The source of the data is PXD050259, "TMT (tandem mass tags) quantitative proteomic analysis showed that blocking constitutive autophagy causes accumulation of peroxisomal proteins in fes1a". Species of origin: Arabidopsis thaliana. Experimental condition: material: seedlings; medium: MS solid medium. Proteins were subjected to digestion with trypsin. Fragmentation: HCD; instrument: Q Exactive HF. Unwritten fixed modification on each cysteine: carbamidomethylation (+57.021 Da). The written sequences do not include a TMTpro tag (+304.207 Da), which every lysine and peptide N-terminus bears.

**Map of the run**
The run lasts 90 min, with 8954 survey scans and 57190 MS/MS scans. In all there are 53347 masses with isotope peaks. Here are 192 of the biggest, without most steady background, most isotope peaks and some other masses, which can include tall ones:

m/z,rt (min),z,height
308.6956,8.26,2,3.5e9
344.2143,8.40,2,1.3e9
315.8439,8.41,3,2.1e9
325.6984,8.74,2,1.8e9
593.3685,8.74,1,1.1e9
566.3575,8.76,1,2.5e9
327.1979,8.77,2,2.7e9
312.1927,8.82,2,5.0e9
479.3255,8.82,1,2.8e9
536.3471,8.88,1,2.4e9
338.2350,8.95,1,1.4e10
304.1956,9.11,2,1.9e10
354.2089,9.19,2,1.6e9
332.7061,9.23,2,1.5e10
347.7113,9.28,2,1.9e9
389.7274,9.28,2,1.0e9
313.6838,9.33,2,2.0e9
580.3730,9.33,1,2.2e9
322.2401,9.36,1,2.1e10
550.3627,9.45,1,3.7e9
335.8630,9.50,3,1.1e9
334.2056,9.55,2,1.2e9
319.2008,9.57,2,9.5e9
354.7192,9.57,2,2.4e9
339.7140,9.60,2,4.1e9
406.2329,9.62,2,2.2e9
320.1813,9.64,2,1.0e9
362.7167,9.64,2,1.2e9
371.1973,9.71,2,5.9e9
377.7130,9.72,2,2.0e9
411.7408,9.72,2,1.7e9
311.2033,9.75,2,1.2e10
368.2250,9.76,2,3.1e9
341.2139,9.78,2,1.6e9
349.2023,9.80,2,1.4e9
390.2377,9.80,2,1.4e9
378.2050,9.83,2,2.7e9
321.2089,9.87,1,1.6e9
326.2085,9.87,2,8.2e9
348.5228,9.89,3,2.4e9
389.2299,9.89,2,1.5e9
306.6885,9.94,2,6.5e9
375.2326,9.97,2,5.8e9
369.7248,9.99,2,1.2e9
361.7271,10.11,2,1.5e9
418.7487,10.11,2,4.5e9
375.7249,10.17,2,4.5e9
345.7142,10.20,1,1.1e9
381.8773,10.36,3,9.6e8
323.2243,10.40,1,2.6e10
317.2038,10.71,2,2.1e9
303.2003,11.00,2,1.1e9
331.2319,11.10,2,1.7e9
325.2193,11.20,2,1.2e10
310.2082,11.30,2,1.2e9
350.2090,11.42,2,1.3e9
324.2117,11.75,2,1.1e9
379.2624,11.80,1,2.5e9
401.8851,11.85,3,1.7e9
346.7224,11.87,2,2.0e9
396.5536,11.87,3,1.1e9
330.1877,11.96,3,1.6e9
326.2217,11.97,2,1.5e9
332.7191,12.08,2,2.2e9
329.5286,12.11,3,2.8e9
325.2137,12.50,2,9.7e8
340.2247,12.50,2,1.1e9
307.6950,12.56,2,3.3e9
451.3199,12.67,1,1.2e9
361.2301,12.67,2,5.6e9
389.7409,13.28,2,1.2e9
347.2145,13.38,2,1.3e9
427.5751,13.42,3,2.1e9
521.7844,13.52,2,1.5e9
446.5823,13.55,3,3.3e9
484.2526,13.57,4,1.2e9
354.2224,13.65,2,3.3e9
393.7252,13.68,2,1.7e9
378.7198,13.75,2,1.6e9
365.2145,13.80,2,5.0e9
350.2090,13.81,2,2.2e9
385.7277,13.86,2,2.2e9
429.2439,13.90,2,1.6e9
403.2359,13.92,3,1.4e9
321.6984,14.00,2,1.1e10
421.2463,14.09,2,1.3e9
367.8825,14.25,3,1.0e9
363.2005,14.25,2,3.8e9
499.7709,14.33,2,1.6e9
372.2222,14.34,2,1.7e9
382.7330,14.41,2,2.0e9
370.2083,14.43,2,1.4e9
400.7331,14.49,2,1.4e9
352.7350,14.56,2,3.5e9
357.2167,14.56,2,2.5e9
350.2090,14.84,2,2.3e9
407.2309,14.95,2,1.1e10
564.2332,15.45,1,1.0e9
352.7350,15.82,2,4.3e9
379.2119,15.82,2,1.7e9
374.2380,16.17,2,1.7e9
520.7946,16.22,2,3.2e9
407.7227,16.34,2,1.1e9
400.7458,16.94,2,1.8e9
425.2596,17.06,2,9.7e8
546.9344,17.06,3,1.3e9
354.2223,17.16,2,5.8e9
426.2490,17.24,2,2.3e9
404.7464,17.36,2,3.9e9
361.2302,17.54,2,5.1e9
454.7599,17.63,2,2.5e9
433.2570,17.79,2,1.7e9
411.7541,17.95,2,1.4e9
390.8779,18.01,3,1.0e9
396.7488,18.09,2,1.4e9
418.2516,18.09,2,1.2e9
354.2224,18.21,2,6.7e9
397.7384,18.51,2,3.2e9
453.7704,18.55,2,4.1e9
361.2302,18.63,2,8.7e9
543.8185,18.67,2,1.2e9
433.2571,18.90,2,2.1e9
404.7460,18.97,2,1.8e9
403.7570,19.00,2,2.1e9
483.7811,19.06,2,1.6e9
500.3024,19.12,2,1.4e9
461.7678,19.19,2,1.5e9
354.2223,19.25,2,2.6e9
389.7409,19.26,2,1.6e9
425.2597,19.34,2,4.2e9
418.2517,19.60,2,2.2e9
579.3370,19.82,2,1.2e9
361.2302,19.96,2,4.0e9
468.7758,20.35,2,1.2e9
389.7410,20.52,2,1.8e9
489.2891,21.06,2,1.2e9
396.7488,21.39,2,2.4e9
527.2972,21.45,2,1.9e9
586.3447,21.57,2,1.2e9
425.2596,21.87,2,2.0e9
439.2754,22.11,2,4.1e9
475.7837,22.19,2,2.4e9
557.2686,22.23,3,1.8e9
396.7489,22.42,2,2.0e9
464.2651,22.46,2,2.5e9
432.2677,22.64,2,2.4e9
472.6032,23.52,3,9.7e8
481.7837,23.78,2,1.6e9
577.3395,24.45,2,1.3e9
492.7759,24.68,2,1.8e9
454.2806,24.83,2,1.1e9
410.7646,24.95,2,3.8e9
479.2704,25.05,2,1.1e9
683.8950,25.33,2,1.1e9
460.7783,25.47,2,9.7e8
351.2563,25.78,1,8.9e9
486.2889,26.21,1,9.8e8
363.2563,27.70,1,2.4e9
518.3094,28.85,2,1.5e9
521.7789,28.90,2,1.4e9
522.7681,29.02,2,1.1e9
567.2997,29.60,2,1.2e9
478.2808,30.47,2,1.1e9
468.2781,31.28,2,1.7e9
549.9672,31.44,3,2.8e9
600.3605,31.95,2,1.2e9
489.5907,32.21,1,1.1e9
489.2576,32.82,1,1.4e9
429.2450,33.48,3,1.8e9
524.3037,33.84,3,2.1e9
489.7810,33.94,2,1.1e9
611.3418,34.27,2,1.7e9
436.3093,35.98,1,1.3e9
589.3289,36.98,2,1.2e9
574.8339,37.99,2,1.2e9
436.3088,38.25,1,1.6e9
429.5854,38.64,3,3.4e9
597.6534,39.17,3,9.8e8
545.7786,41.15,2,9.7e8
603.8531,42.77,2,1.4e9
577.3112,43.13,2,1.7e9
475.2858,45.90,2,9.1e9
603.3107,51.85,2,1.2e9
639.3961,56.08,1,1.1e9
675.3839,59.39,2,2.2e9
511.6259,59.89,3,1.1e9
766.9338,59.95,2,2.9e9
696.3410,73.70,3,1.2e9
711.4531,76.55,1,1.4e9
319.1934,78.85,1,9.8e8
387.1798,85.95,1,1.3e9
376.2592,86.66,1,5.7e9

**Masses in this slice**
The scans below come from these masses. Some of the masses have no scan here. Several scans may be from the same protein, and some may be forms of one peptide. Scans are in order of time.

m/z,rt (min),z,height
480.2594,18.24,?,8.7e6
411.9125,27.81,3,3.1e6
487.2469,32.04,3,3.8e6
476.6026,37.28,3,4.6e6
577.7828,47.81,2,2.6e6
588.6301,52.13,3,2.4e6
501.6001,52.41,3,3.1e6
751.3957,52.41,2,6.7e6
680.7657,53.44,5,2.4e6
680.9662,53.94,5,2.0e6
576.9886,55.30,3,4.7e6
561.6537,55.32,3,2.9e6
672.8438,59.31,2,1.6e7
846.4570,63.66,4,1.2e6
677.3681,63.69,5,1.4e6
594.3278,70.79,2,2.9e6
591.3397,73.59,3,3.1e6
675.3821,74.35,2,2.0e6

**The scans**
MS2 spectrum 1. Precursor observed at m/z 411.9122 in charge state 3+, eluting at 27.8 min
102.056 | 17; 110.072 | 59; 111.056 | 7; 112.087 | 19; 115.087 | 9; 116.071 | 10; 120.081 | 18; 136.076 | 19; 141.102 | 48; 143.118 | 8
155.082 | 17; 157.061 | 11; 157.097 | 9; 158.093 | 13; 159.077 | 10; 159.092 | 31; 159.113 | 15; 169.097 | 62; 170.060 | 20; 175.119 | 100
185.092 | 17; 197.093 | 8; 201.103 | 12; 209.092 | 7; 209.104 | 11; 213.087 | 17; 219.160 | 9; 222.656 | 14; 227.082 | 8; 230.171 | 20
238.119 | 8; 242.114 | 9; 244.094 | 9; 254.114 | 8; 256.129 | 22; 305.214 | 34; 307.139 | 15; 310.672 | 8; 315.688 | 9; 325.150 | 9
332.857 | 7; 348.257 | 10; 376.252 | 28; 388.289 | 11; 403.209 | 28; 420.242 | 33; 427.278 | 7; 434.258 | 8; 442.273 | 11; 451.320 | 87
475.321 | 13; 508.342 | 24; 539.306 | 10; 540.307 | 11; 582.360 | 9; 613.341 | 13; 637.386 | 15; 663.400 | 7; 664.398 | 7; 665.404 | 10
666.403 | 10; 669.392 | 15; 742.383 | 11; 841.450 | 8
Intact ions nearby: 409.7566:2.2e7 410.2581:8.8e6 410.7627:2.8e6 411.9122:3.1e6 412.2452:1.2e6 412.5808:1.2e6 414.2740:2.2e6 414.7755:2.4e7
Best hit: AVEGELRR, 0.85
From: WEB family protein At5g55860 (At5g55860, Q9LVQ4)
Peak labels: 102.056 [imm E], 112.087 [imm R-NH3], 158.093 [y1-NH3], 175.119 [y1], 222.656 [y3^2+], 305.214 [tag ion], 315.688 [y5^2+], 348.257 [a1], 376.252 [b1], 427.278 [y3-NH3], 475.321 [b2], 613.341 [y5-NH3], 742.383 [y6-NH3], 841.450 [y7-NH3]

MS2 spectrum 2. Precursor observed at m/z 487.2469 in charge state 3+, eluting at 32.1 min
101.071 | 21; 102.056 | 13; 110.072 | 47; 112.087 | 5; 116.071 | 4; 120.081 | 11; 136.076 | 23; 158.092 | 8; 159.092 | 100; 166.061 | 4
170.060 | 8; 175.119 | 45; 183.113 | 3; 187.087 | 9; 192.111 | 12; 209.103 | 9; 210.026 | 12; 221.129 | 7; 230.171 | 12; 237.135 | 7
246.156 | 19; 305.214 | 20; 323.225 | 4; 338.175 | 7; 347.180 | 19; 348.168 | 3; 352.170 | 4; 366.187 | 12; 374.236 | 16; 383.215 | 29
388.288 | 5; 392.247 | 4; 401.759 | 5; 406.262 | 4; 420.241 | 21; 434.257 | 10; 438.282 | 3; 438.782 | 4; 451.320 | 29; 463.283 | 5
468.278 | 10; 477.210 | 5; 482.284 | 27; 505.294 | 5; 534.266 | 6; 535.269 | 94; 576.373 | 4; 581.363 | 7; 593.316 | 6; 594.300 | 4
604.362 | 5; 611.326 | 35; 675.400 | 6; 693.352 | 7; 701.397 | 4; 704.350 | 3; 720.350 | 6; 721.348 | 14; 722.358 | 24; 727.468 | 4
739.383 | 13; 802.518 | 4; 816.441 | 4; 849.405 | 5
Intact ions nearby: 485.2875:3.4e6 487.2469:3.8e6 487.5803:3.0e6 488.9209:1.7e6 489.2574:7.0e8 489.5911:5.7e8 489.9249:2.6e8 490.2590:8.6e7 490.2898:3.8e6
Best hit: DDWQEVHAR, 0.99
From: Photolyase/cryptochrome alpha/beta domain-containing protein (C24_LOCUS19173, A0A5S9XVP4)
Peak labels: 101.071 [imm Q], 102.056 [imm E], 110.072 [imm H], 112.087 [imm R-NH3], 158.092 [y1-NH3], 159.092 [imm W], 175.119 [y1], 192.111 [y3^2+], 209.103 [int. HA], 237.135 [int. VH], 246.156 [y2], 305.214 [tag ion], 366.187 [y3-NH3], 383.215 [y3], 392.247 [a1], 420.241 [b1], 482.284 [y4], 535.269 [b2], 593.316 [y5-H2O], 594.300 [y5-NH3], 611.326 [y5], 693.352 [a3], 721.348 [b3], 722.358 [y6-NH3], 739.383 [y6], 849.405 [b4]

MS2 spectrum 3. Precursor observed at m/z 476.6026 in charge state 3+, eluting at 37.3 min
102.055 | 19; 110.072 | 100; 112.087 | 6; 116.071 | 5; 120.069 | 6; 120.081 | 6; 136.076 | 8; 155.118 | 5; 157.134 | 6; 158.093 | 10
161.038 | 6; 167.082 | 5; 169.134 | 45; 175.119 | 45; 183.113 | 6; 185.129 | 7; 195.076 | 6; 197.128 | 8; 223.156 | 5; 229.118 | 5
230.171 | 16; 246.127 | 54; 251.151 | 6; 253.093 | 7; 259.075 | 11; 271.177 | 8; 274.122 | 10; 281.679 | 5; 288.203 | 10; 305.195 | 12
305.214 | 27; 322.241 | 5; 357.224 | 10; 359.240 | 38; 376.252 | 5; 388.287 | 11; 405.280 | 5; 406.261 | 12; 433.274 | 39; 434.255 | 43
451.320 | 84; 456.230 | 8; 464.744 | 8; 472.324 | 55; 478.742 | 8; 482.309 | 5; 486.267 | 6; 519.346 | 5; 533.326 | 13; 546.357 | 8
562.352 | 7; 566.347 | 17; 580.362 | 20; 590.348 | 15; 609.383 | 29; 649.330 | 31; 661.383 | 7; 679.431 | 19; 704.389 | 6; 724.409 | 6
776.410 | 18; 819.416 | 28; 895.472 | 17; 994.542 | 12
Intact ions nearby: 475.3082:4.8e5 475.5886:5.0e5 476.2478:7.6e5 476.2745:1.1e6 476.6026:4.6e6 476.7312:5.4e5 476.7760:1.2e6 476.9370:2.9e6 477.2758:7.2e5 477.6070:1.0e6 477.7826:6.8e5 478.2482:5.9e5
Best hit: EVGNDHLALR, 0.99
From: Protein REDUCED CHLOROPLAST COVERAGE 3 (REC3, F4HZK4)
Peak labels: 102.055 [imm E], 110.072 [imm H], 112.087 [imm R-NH3], 157.134 [int. LA-CO], 158.093 [y1-NH3], 175.119 [y1], 185.129 [int. LA], 223.156 [int. HL-CO], 251.151 [int. HL], 253.093 [int. DH], 271.177 [y2-NH3], 288.203 [y2], 305.195 [y5^2+], 305.214 [tag ion], 359.240 [y3], 406.261 [a1], 434.255 [b1], 472.324 [y4], 478.742 [b6^2+], 533.326 [b2], 562.352 [a3], 590.348 [b3], 609.383 [y5], 704.389 [b4], 724.409 [y6], 819.416 [b5], 895.472 [y8], 994.542 [y9]

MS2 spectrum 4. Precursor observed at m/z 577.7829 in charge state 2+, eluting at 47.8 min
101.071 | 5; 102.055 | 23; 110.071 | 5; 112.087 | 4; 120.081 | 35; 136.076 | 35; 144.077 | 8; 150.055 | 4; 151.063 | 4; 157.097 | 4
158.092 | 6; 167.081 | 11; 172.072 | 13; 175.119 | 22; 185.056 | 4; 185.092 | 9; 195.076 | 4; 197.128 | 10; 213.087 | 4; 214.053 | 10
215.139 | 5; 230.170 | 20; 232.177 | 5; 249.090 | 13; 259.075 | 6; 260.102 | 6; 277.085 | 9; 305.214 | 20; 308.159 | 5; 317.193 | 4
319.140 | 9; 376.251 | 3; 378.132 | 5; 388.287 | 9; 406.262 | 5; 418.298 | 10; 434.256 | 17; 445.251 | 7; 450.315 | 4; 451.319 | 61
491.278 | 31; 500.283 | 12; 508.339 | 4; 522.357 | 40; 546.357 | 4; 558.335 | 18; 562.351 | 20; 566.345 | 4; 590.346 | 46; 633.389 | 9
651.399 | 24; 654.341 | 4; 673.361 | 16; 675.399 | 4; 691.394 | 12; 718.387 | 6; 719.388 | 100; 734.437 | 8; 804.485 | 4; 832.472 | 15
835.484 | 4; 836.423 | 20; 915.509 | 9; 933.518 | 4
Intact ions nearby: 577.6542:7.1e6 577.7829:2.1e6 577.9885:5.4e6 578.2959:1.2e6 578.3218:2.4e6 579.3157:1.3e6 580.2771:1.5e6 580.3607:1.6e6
Best hit: unidentified
Several fragments fit a peptide of similar m/z: EGVEITM[Oxidation]EAK, 3+, precursor 577.65. Ions: 451.319 [y1], 491.278 [b2], 522.357 [y2], 590.346 [b3], 651.399 [y3], 719.388 [b4], 832.472 [b5], 933.518 [b6]

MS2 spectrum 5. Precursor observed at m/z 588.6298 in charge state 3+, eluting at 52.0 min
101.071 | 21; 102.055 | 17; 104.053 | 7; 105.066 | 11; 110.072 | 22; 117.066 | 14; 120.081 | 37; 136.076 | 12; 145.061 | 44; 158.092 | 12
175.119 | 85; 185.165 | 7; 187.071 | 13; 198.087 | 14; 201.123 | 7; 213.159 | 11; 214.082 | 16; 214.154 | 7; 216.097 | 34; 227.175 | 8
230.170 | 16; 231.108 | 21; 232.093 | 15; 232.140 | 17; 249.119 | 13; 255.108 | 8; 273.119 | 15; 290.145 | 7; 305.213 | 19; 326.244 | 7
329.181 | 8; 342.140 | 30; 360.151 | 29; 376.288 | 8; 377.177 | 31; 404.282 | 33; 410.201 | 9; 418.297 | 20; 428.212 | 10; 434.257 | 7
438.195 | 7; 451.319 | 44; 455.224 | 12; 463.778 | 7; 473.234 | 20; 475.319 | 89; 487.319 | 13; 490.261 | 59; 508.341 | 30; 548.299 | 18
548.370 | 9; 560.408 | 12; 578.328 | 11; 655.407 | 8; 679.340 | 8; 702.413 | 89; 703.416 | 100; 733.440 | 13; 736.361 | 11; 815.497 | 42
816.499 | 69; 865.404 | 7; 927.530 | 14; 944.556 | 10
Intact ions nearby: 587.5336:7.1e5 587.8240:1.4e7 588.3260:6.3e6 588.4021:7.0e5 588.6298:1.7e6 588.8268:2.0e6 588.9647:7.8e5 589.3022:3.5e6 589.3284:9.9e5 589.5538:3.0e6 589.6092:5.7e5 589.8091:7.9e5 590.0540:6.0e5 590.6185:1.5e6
Best hit: ENMGEEDFGK, 0.90
From: ARF guanine-nucleotide exchange factor GNOM (GN, Q42510)
Peak labels: 102.055 [imm E], 104.053 [imm M], 120.081 [imm F], 305.213 [tag ion], 434.257 [b1], 451.319 [y1], 508.341 [y2], 548.299 [b2], 655.407 [y3], 679.340 [b3], 736.361 [b4], 865.404 [b5]

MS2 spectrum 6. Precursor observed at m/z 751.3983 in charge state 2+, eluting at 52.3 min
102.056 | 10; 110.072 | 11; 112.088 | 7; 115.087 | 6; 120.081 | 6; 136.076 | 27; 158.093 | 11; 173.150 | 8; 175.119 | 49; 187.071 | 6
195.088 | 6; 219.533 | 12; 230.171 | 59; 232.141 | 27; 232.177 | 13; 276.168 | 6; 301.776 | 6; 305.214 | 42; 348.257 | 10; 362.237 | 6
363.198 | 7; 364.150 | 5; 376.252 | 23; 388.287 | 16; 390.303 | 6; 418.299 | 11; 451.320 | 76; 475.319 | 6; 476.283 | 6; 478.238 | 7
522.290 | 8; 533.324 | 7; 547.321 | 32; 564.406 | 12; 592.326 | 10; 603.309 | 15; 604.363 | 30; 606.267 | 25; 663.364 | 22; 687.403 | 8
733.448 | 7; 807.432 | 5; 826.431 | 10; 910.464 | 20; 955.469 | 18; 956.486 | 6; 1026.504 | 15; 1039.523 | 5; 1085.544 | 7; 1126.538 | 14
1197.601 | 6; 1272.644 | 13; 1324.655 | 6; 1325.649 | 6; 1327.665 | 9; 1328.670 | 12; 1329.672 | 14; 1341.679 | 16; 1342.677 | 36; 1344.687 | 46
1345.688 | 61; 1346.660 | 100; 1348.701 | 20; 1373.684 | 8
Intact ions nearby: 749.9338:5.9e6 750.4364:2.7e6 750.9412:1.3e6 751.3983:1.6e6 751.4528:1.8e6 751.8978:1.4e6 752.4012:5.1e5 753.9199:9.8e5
Best hit: ASEAYEALSTR, 0.99
From: Mitochondrial outer membrane import complex protein METAXIN (MTX1, O64471)
Peak labels: 102.056 [imm E], 112.088 [imm R-NH3], 136.076 [imm Y], 158.093 [y1-NH3], 175.119 [y1], 276.168 [y2], 305.214 [tag ion], 348.257 [a1], 363.198 [y3], 364.150 [int. EAY], 376.252 [b1], 476.283 [y4], 547.321 [y5], 592.326 [b3], 663.364 [b4], 826.431 [b5], 910.464 [y8], 955.469 [b6], 1026.504 [b7], 1126.538 [y10], 1327.665 [b10], 1328.670 [b10 13C], 1329.672 [b10 13C2]

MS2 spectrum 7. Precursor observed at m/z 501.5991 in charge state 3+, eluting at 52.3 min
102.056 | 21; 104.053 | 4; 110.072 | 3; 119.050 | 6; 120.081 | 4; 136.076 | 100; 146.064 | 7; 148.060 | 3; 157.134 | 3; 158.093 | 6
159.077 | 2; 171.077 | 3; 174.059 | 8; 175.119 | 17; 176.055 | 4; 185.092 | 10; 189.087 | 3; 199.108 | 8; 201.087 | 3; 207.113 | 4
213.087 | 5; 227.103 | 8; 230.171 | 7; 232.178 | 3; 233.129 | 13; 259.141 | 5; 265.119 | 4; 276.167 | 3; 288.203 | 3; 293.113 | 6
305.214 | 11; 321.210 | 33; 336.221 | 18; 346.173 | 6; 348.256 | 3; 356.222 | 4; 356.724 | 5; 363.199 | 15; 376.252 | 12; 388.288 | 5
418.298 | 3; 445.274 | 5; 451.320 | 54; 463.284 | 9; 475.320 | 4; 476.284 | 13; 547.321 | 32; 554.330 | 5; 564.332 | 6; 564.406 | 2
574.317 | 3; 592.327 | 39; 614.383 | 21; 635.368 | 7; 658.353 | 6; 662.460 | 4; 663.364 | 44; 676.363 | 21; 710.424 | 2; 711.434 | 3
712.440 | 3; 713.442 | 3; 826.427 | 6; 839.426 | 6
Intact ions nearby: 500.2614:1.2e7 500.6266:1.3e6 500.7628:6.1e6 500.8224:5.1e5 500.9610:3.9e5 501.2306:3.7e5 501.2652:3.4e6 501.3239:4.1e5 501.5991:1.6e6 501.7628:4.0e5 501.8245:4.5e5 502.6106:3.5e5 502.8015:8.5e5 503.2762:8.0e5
Best hit: ASEAYEALSTR via the M+1 peak, 0.99
From: Mitochondrial outer membrane import complex protein METAXIN (MTX1, O64471)
Peak labels: 102.056 [imm E], 136.076 [imm Y], 158.093 [y1-NH3], 171.077 [int. ST-H2O], 175.119 [y1], 189.087 [int. ST], 201.087 [int. EA], 259.141 [y2-NH3], 265.119 [int. YE-CO], 276.167 [y2], 293.113 [int. YE], 305.214 [tag ion], 346.173 [y3-NH3], 348.256 [a1], 363.199 [y3], 376.252 [b1], 445.274 [b2-H2O], 463.284 [b2], 476.284 [y4], 547.321 [y5], 564.332 [a3], 574.317 [b3-H2O], 592.327 [b3], 635.368 [a4], 658.353 [y6-H2O], 663.364 [b4], 676.363 [y6], 826.427 [b5], 839.426 [y7]

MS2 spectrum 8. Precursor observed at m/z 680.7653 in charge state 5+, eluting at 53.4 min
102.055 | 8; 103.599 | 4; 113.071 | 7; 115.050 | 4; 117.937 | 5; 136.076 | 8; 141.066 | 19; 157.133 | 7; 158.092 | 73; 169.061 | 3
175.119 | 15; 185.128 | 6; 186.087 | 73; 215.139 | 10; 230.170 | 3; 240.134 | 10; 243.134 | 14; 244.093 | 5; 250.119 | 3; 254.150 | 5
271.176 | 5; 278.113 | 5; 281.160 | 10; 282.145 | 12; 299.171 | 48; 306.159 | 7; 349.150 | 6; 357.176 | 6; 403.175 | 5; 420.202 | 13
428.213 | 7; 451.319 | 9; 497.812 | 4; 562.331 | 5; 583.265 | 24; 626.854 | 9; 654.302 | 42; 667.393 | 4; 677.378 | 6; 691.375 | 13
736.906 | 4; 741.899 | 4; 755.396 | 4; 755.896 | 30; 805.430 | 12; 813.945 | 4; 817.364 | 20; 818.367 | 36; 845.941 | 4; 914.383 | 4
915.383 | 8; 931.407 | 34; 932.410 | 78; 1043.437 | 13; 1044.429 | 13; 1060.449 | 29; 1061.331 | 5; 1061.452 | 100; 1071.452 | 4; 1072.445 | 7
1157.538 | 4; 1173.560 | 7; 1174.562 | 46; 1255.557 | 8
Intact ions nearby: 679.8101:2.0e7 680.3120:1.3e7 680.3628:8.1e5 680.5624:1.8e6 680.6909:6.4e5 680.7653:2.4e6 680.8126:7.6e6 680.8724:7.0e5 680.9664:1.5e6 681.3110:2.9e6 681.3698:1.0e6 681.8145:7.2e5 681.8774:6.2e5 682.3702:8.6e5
Best hit: AKGEEEEEVVAM[Oxidation]EEDKSEK via the M+1 peak, 0.90
From: Nucleolar protein 56 (At1g56110, A0A178WNA8)
Peak labels: 102.055 [imm E], 451.319 [y1], 497.812 [b4^2+], 562.331 [b5^2+], 626.854 [b6^2+], 667.393 [y3], 691.375 [b7^2+], 736.906 [y7^2+], 755.896 [b8^2+], 805.430 [b9^2+], 813.945 [y9-CH4SO^2+], 845.941 [y9^2+]

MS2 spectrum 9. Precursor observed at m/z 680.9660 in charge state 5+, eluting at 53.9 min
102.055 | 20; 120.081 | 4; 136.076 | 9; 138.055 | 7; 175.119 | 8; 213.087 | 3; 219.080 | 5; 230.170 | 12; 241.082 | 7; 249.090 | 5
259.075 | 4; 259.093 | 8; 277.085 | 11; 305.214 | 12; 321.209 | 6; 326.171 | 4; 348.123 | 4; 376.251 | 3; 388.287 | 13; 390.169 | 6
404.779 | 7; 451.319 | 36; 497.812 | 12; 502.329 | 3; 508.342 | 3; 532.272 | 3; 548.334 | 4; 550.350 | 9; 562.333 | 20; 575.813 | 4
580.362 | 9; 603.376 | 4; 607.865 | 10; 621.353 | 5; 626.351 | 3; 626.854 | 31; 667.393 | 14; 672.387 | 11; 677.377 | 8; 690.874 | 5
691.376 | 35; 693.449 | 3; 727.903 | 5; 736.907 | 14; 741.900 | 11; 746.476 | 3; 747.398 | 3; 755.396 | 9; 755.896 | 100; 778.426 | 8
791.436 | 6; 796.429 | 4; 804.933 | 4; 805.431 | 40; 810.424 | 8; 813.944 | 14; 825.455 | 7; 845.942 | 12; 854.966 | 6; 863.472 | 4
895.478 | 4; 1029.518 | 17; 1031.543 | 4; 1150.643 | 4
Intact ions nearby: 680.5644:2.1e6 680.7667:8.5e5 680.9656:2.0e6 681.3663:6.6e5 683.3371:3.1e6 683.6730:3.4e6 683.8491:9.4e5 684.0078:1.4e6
Best hit: AKGEEEEEVVAM[Oxidation]EEDKSEK via the M+2 peak, 0.99
From: Nucleolar protein 56 (At1g56110, A0A178WNA8)
Peak labels: 102.055 [imm E], 219.080 [int. AM[Oxidation]], 241.082 [int. EE-H2O], 249.090 [int. M[Oxidation]E-CO], 259.075 [int. M[Oxidation]E-H2O], 259.093 [int. EE], 277.085 [int. M[Oxidation]E], 305.214 [tag ion], 348.123 [int. AM[Oxidation]E], 376.251 [b1], 404.779 [b2^2+], 451.319 [y1], 497.812 [b4^2+], 548.334 [int. DK], 550.350 [y4^2+], 562.333 [b5^2+], 580.362 [y2], 607.865 [y5^2+], 626.854 [b6^2+], 667.393 [y3], 672.387 [y6^2+], 677.377 [int. EDK], 691.376 [b7^2+], 727.903 [y7-H2O^2+], 736.907 [y7^2+], 755.896 [b8^2+], 778.426 [y8-CH4SO^2+], 796.429 [b9-H2O^2+], 805.431 [b9^2+], 810.424 [y8^2+], 813.944 [y9-CH4SO^2+], 845.942 [y9^2+], 854.966 [b10^2+], 895.478 [y10^2+]

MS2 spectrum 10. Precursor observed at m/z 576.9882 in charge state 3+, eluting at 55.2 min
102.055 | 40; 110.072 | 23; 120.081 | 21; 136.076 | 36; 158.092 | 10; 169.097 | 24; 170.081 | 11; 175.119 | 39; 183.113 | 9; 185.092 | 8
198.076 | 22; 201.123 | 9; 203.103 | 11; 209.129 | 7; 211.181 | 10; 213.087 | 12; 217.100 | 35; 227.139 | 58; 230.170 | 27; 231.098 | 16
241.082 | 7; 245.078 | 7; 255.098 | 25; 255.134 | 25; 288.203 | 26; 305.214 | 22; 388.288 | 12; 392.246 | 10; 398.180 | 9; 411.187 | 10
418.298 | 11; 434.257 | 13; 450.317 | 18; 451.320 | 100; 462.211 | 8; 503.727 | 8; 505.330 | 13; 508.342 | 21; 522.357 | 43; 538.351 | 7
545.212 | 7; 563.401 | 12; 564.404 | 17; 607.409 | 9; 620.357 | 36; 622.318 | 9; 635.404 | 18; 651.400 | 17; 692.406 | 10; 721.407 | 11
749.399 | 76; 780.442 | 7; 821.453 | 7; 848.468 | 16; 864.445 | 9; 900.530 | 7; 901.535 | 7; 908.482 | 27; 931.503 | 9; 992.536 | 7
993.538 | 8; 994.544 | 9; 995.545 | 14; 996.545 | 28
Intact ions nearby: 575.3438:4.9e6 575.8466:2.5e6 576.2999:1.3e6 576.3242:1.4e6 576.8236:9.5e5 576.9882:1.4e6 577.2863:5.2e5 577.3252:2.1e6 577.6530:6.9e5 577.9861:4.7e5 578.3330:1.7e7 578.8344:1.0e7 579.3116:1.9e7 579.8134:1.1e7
Best hit: SLDEVTEEAK, 0.99
From: Uncharacterized protein (AXX17_At5g27230, A0A178UAG0)
Peak labels: 102.055 [imm E], 305.214 [tag ion], 392.246 [b1], 451.320 [y1], 505.330 [b2], 522.357 [y2], 620.357 [b3], 651.400 [y3], 721.407 [a4], 749.399 [b4], 780.442 [y4], 848.468 [b5], 931.503 [b6-H2O]

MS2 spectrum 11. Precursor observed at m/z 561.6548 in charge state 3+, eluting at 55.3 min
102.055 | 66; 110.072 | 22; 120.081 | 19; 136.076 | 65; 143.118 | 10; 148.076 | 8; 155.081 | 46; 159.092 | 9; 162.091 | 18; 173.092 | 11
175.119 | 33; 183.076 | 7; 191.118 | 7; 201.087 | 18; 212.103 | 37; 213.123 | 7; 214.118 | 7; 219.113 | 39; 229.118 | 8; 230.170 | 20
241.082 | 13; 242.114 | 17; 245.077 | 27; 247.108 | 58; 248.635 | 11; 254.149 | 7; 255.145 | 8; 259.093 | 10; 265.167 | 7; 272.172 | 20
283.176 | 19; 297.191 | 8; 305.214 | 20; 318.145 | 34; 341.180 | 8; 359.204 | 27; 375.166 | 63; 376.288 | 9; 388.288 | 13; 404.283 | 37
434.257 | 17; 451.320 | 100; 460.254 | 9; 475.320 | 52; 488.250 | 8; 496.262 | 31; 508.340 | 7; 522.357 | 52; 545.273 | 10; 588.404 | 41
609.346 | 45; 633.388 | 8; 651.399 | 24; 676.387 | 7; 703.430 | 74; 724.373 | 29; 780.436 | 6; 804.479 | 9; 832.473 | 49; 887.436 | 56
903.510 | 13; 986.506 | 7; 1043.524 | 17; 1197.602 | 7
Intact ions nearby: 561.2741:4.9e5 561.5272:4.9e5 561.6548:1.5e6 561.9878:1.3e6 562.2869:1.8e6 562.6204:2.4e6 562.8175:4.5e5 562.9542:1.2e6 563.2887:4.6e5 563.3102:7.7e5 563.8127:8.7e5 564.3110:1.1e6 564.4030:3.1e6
Best hit: VALDEAEEAK, 0.99
From: WEB family protein At5g55860 (At5g55860, Q9LVQ4)
Peak labels: 102.055 [imm E], 305.214 [tag ion], 376.288 [a1], 404.283 [b1], 451.320 [y1], 475.320 [b2], 522.357 [y2], 588.404 [b3], 633.388 [y3-H2O], 651.399 [y3], 703.430 [b4], 780.436 [y4], 804.479 [a5], 832.473 [b5], 903.510 [b6]

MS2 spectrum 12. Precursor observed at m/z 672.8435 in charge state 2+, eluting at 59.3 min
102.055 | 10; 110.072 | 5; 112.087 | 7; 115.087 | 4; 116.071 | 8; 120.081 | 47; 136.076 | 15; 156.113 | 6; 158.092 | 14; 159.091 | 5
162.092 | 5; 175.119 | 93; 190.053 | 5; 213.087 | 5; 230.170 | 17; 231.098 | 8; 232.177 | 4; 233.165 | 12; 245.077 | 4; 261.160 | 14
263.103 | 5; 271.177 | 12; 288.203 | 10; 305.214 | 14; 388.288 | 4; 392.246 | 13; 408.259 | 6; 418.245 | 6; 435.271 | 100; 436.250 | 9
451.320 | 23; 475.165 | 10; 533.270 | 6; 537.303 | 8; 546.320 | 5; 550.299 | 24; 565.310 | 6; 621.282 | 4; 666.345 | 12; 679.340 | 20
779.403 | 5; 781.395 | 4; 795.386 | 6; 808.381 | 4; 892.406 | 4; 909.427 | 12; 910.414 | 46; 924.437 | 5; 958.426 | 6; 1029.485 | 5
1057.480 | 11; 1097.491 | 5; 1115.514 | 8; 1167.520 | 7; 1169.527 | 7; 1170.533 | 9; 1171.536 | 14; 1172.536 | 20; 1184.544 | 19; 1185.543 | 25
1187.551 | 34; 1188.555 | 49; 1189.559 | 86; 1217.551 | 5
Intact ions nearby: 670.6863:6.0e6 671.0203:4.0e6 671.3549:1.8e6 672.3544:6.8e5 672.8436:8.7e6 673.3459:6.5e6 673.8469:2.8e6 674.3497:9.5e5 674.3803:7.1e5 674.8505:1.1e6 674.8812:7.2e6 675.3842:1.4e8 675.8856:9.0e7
Best hit: MTEEDFIR, 0.98
From: ARF guanine-nucleotide exchange factor GNOM (GN, Q42510) (or a close relative)
Peak labels: 102.055 [imm E], 112.087 [imm R-NH3], 120.081 [imm F], 158.092 [y1-NH3], 175.119 [y1], 213.087 [int. TE-H2O], 231.098 [int. TE], 233.165 [int. FI-CO], 245.077 [int. ED], 261.160 [int. FI], 263.103 [int. DF], 271.177 [y2-NH3], 288.203 [y2], 305.214 [tag ion], 408.259 [a1], 418.245 [y3-NH3], 435.271 [y3], 436.250 [b1], 475.165 [int. TEED], 533.270 [y4-NH3], 537.303 [b2], 550.299 [y4], 666.345 [b3], 679.340 [y5], 795.386 [b4], 808.381 [y6], 892.406 [b5-H2O], 909.427 [y7], 910.414 [b5], 1029.485 [a6], 1057.480 [b6]

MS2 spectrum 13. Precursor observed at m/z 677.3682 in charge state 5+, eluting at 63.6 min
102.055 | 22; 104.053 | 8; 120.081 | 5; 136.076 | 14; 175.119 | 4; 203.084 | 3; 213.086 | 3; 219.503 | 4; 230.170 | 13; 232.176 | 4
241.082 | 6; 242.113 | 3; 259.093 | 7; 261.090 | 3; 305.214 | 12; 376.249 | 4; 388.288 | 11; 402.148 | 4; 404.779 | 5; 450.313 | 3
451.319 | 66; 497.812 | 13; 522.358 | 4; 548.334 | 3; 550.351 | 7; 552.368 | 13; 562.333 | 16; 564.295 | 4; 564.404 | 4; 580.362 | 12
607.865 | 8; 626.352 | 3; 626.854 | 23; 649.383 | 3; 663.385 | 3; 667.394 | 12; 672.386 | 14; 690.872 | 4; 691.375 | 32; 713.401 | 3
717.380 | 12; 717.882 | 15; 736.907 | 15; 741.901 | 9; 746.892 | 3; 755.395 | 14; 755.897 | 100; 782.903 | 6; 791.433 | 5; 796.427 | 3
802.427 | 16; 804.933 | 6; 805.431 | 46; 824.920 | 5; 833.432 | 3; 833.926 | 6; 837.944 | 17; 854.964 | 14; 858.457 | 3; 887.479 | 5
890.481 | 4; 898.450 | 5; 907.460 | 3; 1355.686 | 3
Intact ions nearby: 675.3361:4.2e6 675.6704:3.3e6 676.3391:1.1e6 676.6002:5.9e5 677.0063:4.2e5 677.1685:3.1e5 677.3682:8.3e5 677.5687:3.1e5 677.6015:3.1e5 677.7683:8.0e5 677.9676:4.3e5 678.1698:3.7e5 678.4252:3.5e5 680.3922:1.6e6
Best hit: AKGEEEEEVVAMEEDKSEK, 0.99
From: Nucleolar protein 56 (At1g56110, A0A178WNA8)
Peak labels: 102.055 [imm E], 104.053 [imm M], 203.084 [int. AM], 241.082 [int. EE-H2O], 259.093 [int. EE], 261.090 [int. ME], 305.214 [tag ion], 376.249 [b1], 404.779 [b2^2+], 451.319 [y1], 497.812 [b4^2+], 548.334 [int. DK], 550.351 [y4^2+], 562.333 [b5^2+], 580.362 [y2], 607.865 [y5^2+], 626.854 [b6^2+], 649.383 [y3-H2O], 663.385 [y6-H2O^2+], 667.394 [y3], 672.386 [y6^2+], 691.375 [b7^2+], 736.907 [y7^2+], 746.892 [b8-H2O^2+], 755.897 [b8^2+], 796.427 [b9-H2O^2+], 802.427 [y8^2+], 805.431 [b9^2+], 837.944 [y9^2+], 854.964 [b10^2+], 887.479 [y10^2+], 890.481 [b11^2+]

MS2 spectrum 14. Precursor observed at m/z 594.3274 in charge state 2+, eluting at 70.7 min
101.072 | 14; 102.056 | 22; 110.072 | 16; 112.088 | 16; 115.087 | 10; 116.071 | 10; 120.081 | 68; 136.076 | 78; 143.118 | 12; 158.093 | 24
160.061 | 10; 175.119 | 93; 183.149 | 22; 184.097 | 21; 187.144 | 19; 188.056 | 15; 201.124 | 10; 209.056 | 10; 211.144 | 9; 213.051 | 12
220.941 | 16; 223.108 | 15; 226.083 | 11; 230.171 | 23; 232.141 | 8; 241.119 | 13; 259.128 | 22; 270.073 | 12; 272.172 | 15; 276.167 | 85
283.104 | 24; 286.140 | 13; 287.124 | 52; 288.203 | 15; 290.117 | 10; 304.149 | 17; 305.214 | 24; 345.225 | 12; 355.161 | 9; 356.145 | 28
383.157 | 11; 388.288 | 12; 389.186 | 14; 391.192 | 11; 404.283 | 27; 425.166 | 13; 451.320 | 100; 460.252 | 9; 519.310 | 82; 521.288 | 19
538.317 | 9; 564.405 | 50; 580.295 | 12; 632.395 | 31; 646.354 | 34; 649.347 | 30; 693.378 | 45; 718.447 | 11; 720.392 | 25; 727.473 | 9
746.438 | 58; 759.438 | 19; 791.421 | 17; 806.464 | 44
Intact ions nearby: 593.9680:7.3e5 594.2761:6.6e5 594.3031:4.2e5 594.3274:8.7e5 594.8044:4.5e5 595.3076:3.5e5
Best hit: not identified

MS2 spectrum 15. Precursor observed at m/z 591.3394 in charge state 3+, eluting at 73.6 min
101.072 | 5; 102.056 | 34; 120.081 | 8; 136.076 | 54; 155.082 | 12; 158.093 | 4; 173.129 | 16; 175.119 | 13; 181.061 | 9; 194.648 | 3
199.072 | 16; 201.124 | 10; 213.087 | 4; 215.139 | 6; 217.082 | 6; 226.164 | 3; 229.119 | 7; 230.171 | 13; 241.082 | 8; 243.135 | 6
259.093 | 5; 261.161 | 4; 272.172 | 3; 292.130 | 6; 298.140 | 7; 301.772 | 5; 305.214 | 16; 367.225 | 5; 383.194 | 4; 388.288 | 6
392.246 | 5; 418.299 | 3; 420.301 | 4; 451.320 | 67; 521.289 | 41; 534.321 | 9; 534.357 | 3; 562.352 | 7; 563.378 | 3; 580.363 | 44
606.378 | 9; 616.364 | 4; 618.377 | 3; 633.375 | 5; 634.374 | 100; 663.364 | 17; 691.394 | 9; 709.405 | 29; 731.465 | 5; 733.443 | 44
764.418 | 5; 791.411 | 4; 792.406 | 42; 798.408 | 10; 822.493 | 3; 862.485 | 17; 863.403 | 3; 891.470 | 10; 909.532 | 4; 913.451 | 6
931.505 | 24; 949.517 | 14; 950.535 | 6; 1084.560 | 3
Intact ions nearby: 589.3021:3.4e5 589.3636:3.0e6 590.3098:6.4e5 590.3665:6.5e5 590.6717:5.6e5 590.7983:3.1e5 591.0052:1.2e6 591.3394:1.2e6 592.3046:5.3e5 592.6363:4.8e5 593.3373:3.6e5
Best hit: SELVESLEEK via the M+1 peak, 0.99
From: Uncharacterized protein (AXX17_At5g27230, A0A178UAG0)
Peak labels: 102.056 [imm E], 173.129 [int. SL-CO], 199.072 [int. ES-H2O], 201.124 [int. SL], 215.139 [int. EL-CO], 217.082 [int. ES], 226.164 [y1^2+], 229.119 [int. VE], 241.082 [int. EE-H2O], 243.135 [int. EL], 259.093 [int. EE], 305.214 [tag ion], 392.246 [b1], 451.320 [y1], 521.289 [b2], 562.352 [y2-H2O], 580.363 [y2], 606.378 [a3], 616.364 [b3-H2O], 634.374 [b3], 691.394 [y3-H2O], 709.405 [y3], 733.443 [b4], 822.493 [y4], 862.485 [b5], 931.505 [b6-H2O], 949.517 [b6]

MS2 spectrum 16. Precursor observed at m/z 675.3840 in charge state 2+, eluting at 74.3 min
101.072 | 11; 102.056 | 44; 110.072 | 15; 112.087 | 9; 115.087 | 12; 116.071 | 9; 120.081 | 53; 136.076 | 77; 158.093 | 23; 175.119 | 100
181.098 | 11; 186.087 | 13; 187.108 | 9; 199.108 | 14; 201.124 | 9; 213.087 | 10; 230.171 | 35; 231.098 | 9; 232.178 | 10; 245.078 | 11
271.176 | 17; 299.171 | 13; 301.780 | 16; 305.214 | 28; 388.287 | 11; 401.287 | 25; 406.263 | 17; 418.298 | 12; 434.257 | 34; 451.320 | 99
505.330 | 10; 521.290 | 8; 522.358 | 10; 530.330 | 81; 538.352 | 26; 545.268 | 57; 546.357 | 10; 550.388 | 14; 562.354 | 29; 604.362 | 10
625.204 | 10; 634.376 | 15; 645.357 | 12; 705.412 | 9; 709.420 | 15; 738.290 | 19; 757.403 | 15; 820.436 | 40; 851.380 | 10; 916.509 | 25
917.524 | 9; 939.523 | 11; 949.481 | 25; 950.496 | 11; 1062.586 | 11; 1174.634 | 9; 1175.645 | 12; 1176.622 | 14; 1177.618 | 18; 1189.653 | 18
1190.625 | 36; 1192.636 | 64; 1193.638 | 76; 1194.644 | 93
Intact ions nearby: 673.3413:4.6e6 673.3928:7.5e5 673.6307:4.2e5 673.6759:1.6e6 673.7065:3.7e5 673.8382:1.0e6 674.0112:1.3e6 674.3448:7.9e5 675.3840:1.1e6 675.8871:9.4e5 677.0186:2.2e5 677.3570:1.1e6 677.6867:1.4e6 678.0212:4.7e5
Best hit: ESLADELLR, 0.99
From: ARF guanine-nucleotide exchange factor GNOM (GN, Q42510)
Peak labels: 102.056 [imm E], 112.087 [imm R-NH3], 158.093 [y1-NH3], 175.119 [y1], 271.176 [y2-NH3], 305.214 [tag ion], 401.287 [y3], 406.263 [a1], 434.257 [b1], 521.290 [b2], 530.330 [y4], 634.376 [b3], 645.357 [y5], 705.412 [b4], 820.436 [b5], 916.509 [y8], 949.481 [b6], 1175.645 [b8]

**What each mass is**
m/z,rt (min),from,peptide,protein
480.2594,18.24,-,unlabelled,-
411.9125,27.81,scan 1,AVEGELRR,At5g55860
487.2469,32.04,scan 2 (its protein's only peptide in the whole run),DDWQEVHAR,Photolyase/cryptochrome alpha/beta domain-containing protein (A0A5S9XVP4) (rests on one peptide)
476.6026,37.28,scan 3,EVGNDHLALR,REC3
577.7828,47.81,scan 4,unlabelled,-
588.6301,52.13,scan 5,ENMGEEDFGK,GN
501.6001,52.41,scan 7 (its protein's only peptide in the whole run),ASEAYEALSTR via the M+1 peak,MTX1 (rests on one peptide)
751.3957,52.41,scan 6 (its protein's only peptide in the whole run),ASEAYEALSTR,MTX1 (rests on one peptide)
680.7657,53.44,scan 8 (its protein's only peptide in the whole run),AKGEEEEEVVAM[Oxidation]EEDKSEK via the M+1 peak,Nucleolar protein 56 (A0A178WNA8) (rests on one peptide)
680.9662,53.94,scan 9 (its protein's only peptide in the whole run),AKGEEEEEVVAM[Oxidation]EEDKSEK via the M+2 peak,Nucleolar protein 56 (A0A178WNA8) (rests on one peptide)
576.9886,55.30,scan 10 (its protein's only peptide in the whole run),SLDEVTEEAK,Uncharacterized protein (A0A178UAG0) (rests on one peptide)
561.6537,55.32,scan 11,VALDEAEEAK,At5g55860
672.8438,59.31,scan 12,MTEEDFIR,GN (or a close relative)
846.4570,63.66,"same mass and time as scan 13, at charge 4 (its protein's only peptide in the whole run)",AKGEEEEEVVAMEEDKSEK,Nucleolar protein 56 (A0A178WNA8) (rests on one peptide)
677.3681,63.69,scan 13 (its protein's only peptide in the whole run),AKGEEEEEVVAMEEDKSEK,Nucleolar protein 56 (A0A178WNA8) (rests on one peptide)
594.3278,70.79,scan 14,unlabelled,-
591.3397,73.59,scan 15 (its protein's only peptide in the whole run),SELVESLEEK via the M+1 peak,Uncharacterized protein (A0A178UAG0) (rests on one peptide)
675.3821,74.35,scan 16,ESLADELLR,GN

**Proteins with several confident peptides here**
- Scans 1 and 11: 2 peptides of WEB family protein At5g55860 (At5g55860, Q9LVQ4). These scans cover residues 436-445 and 554-561 of its 649 residues.
- Scans 5, 12 and 16: 3 peptides of ARF guanine-nucleotide exchange factor GNOM (GN, Q42510). These scans cover residues 710-717, 1095-1103 and 1227-1236 of its 1451 residues. 1 of the peptides could also come from a close relative.
- Scans 10 and 15: 2 peptides of Uncharacterized protein (AXX17_At5g27230, A0A178UAG0). These scans cover residues 238-247 and 313-322 of its 628 residues.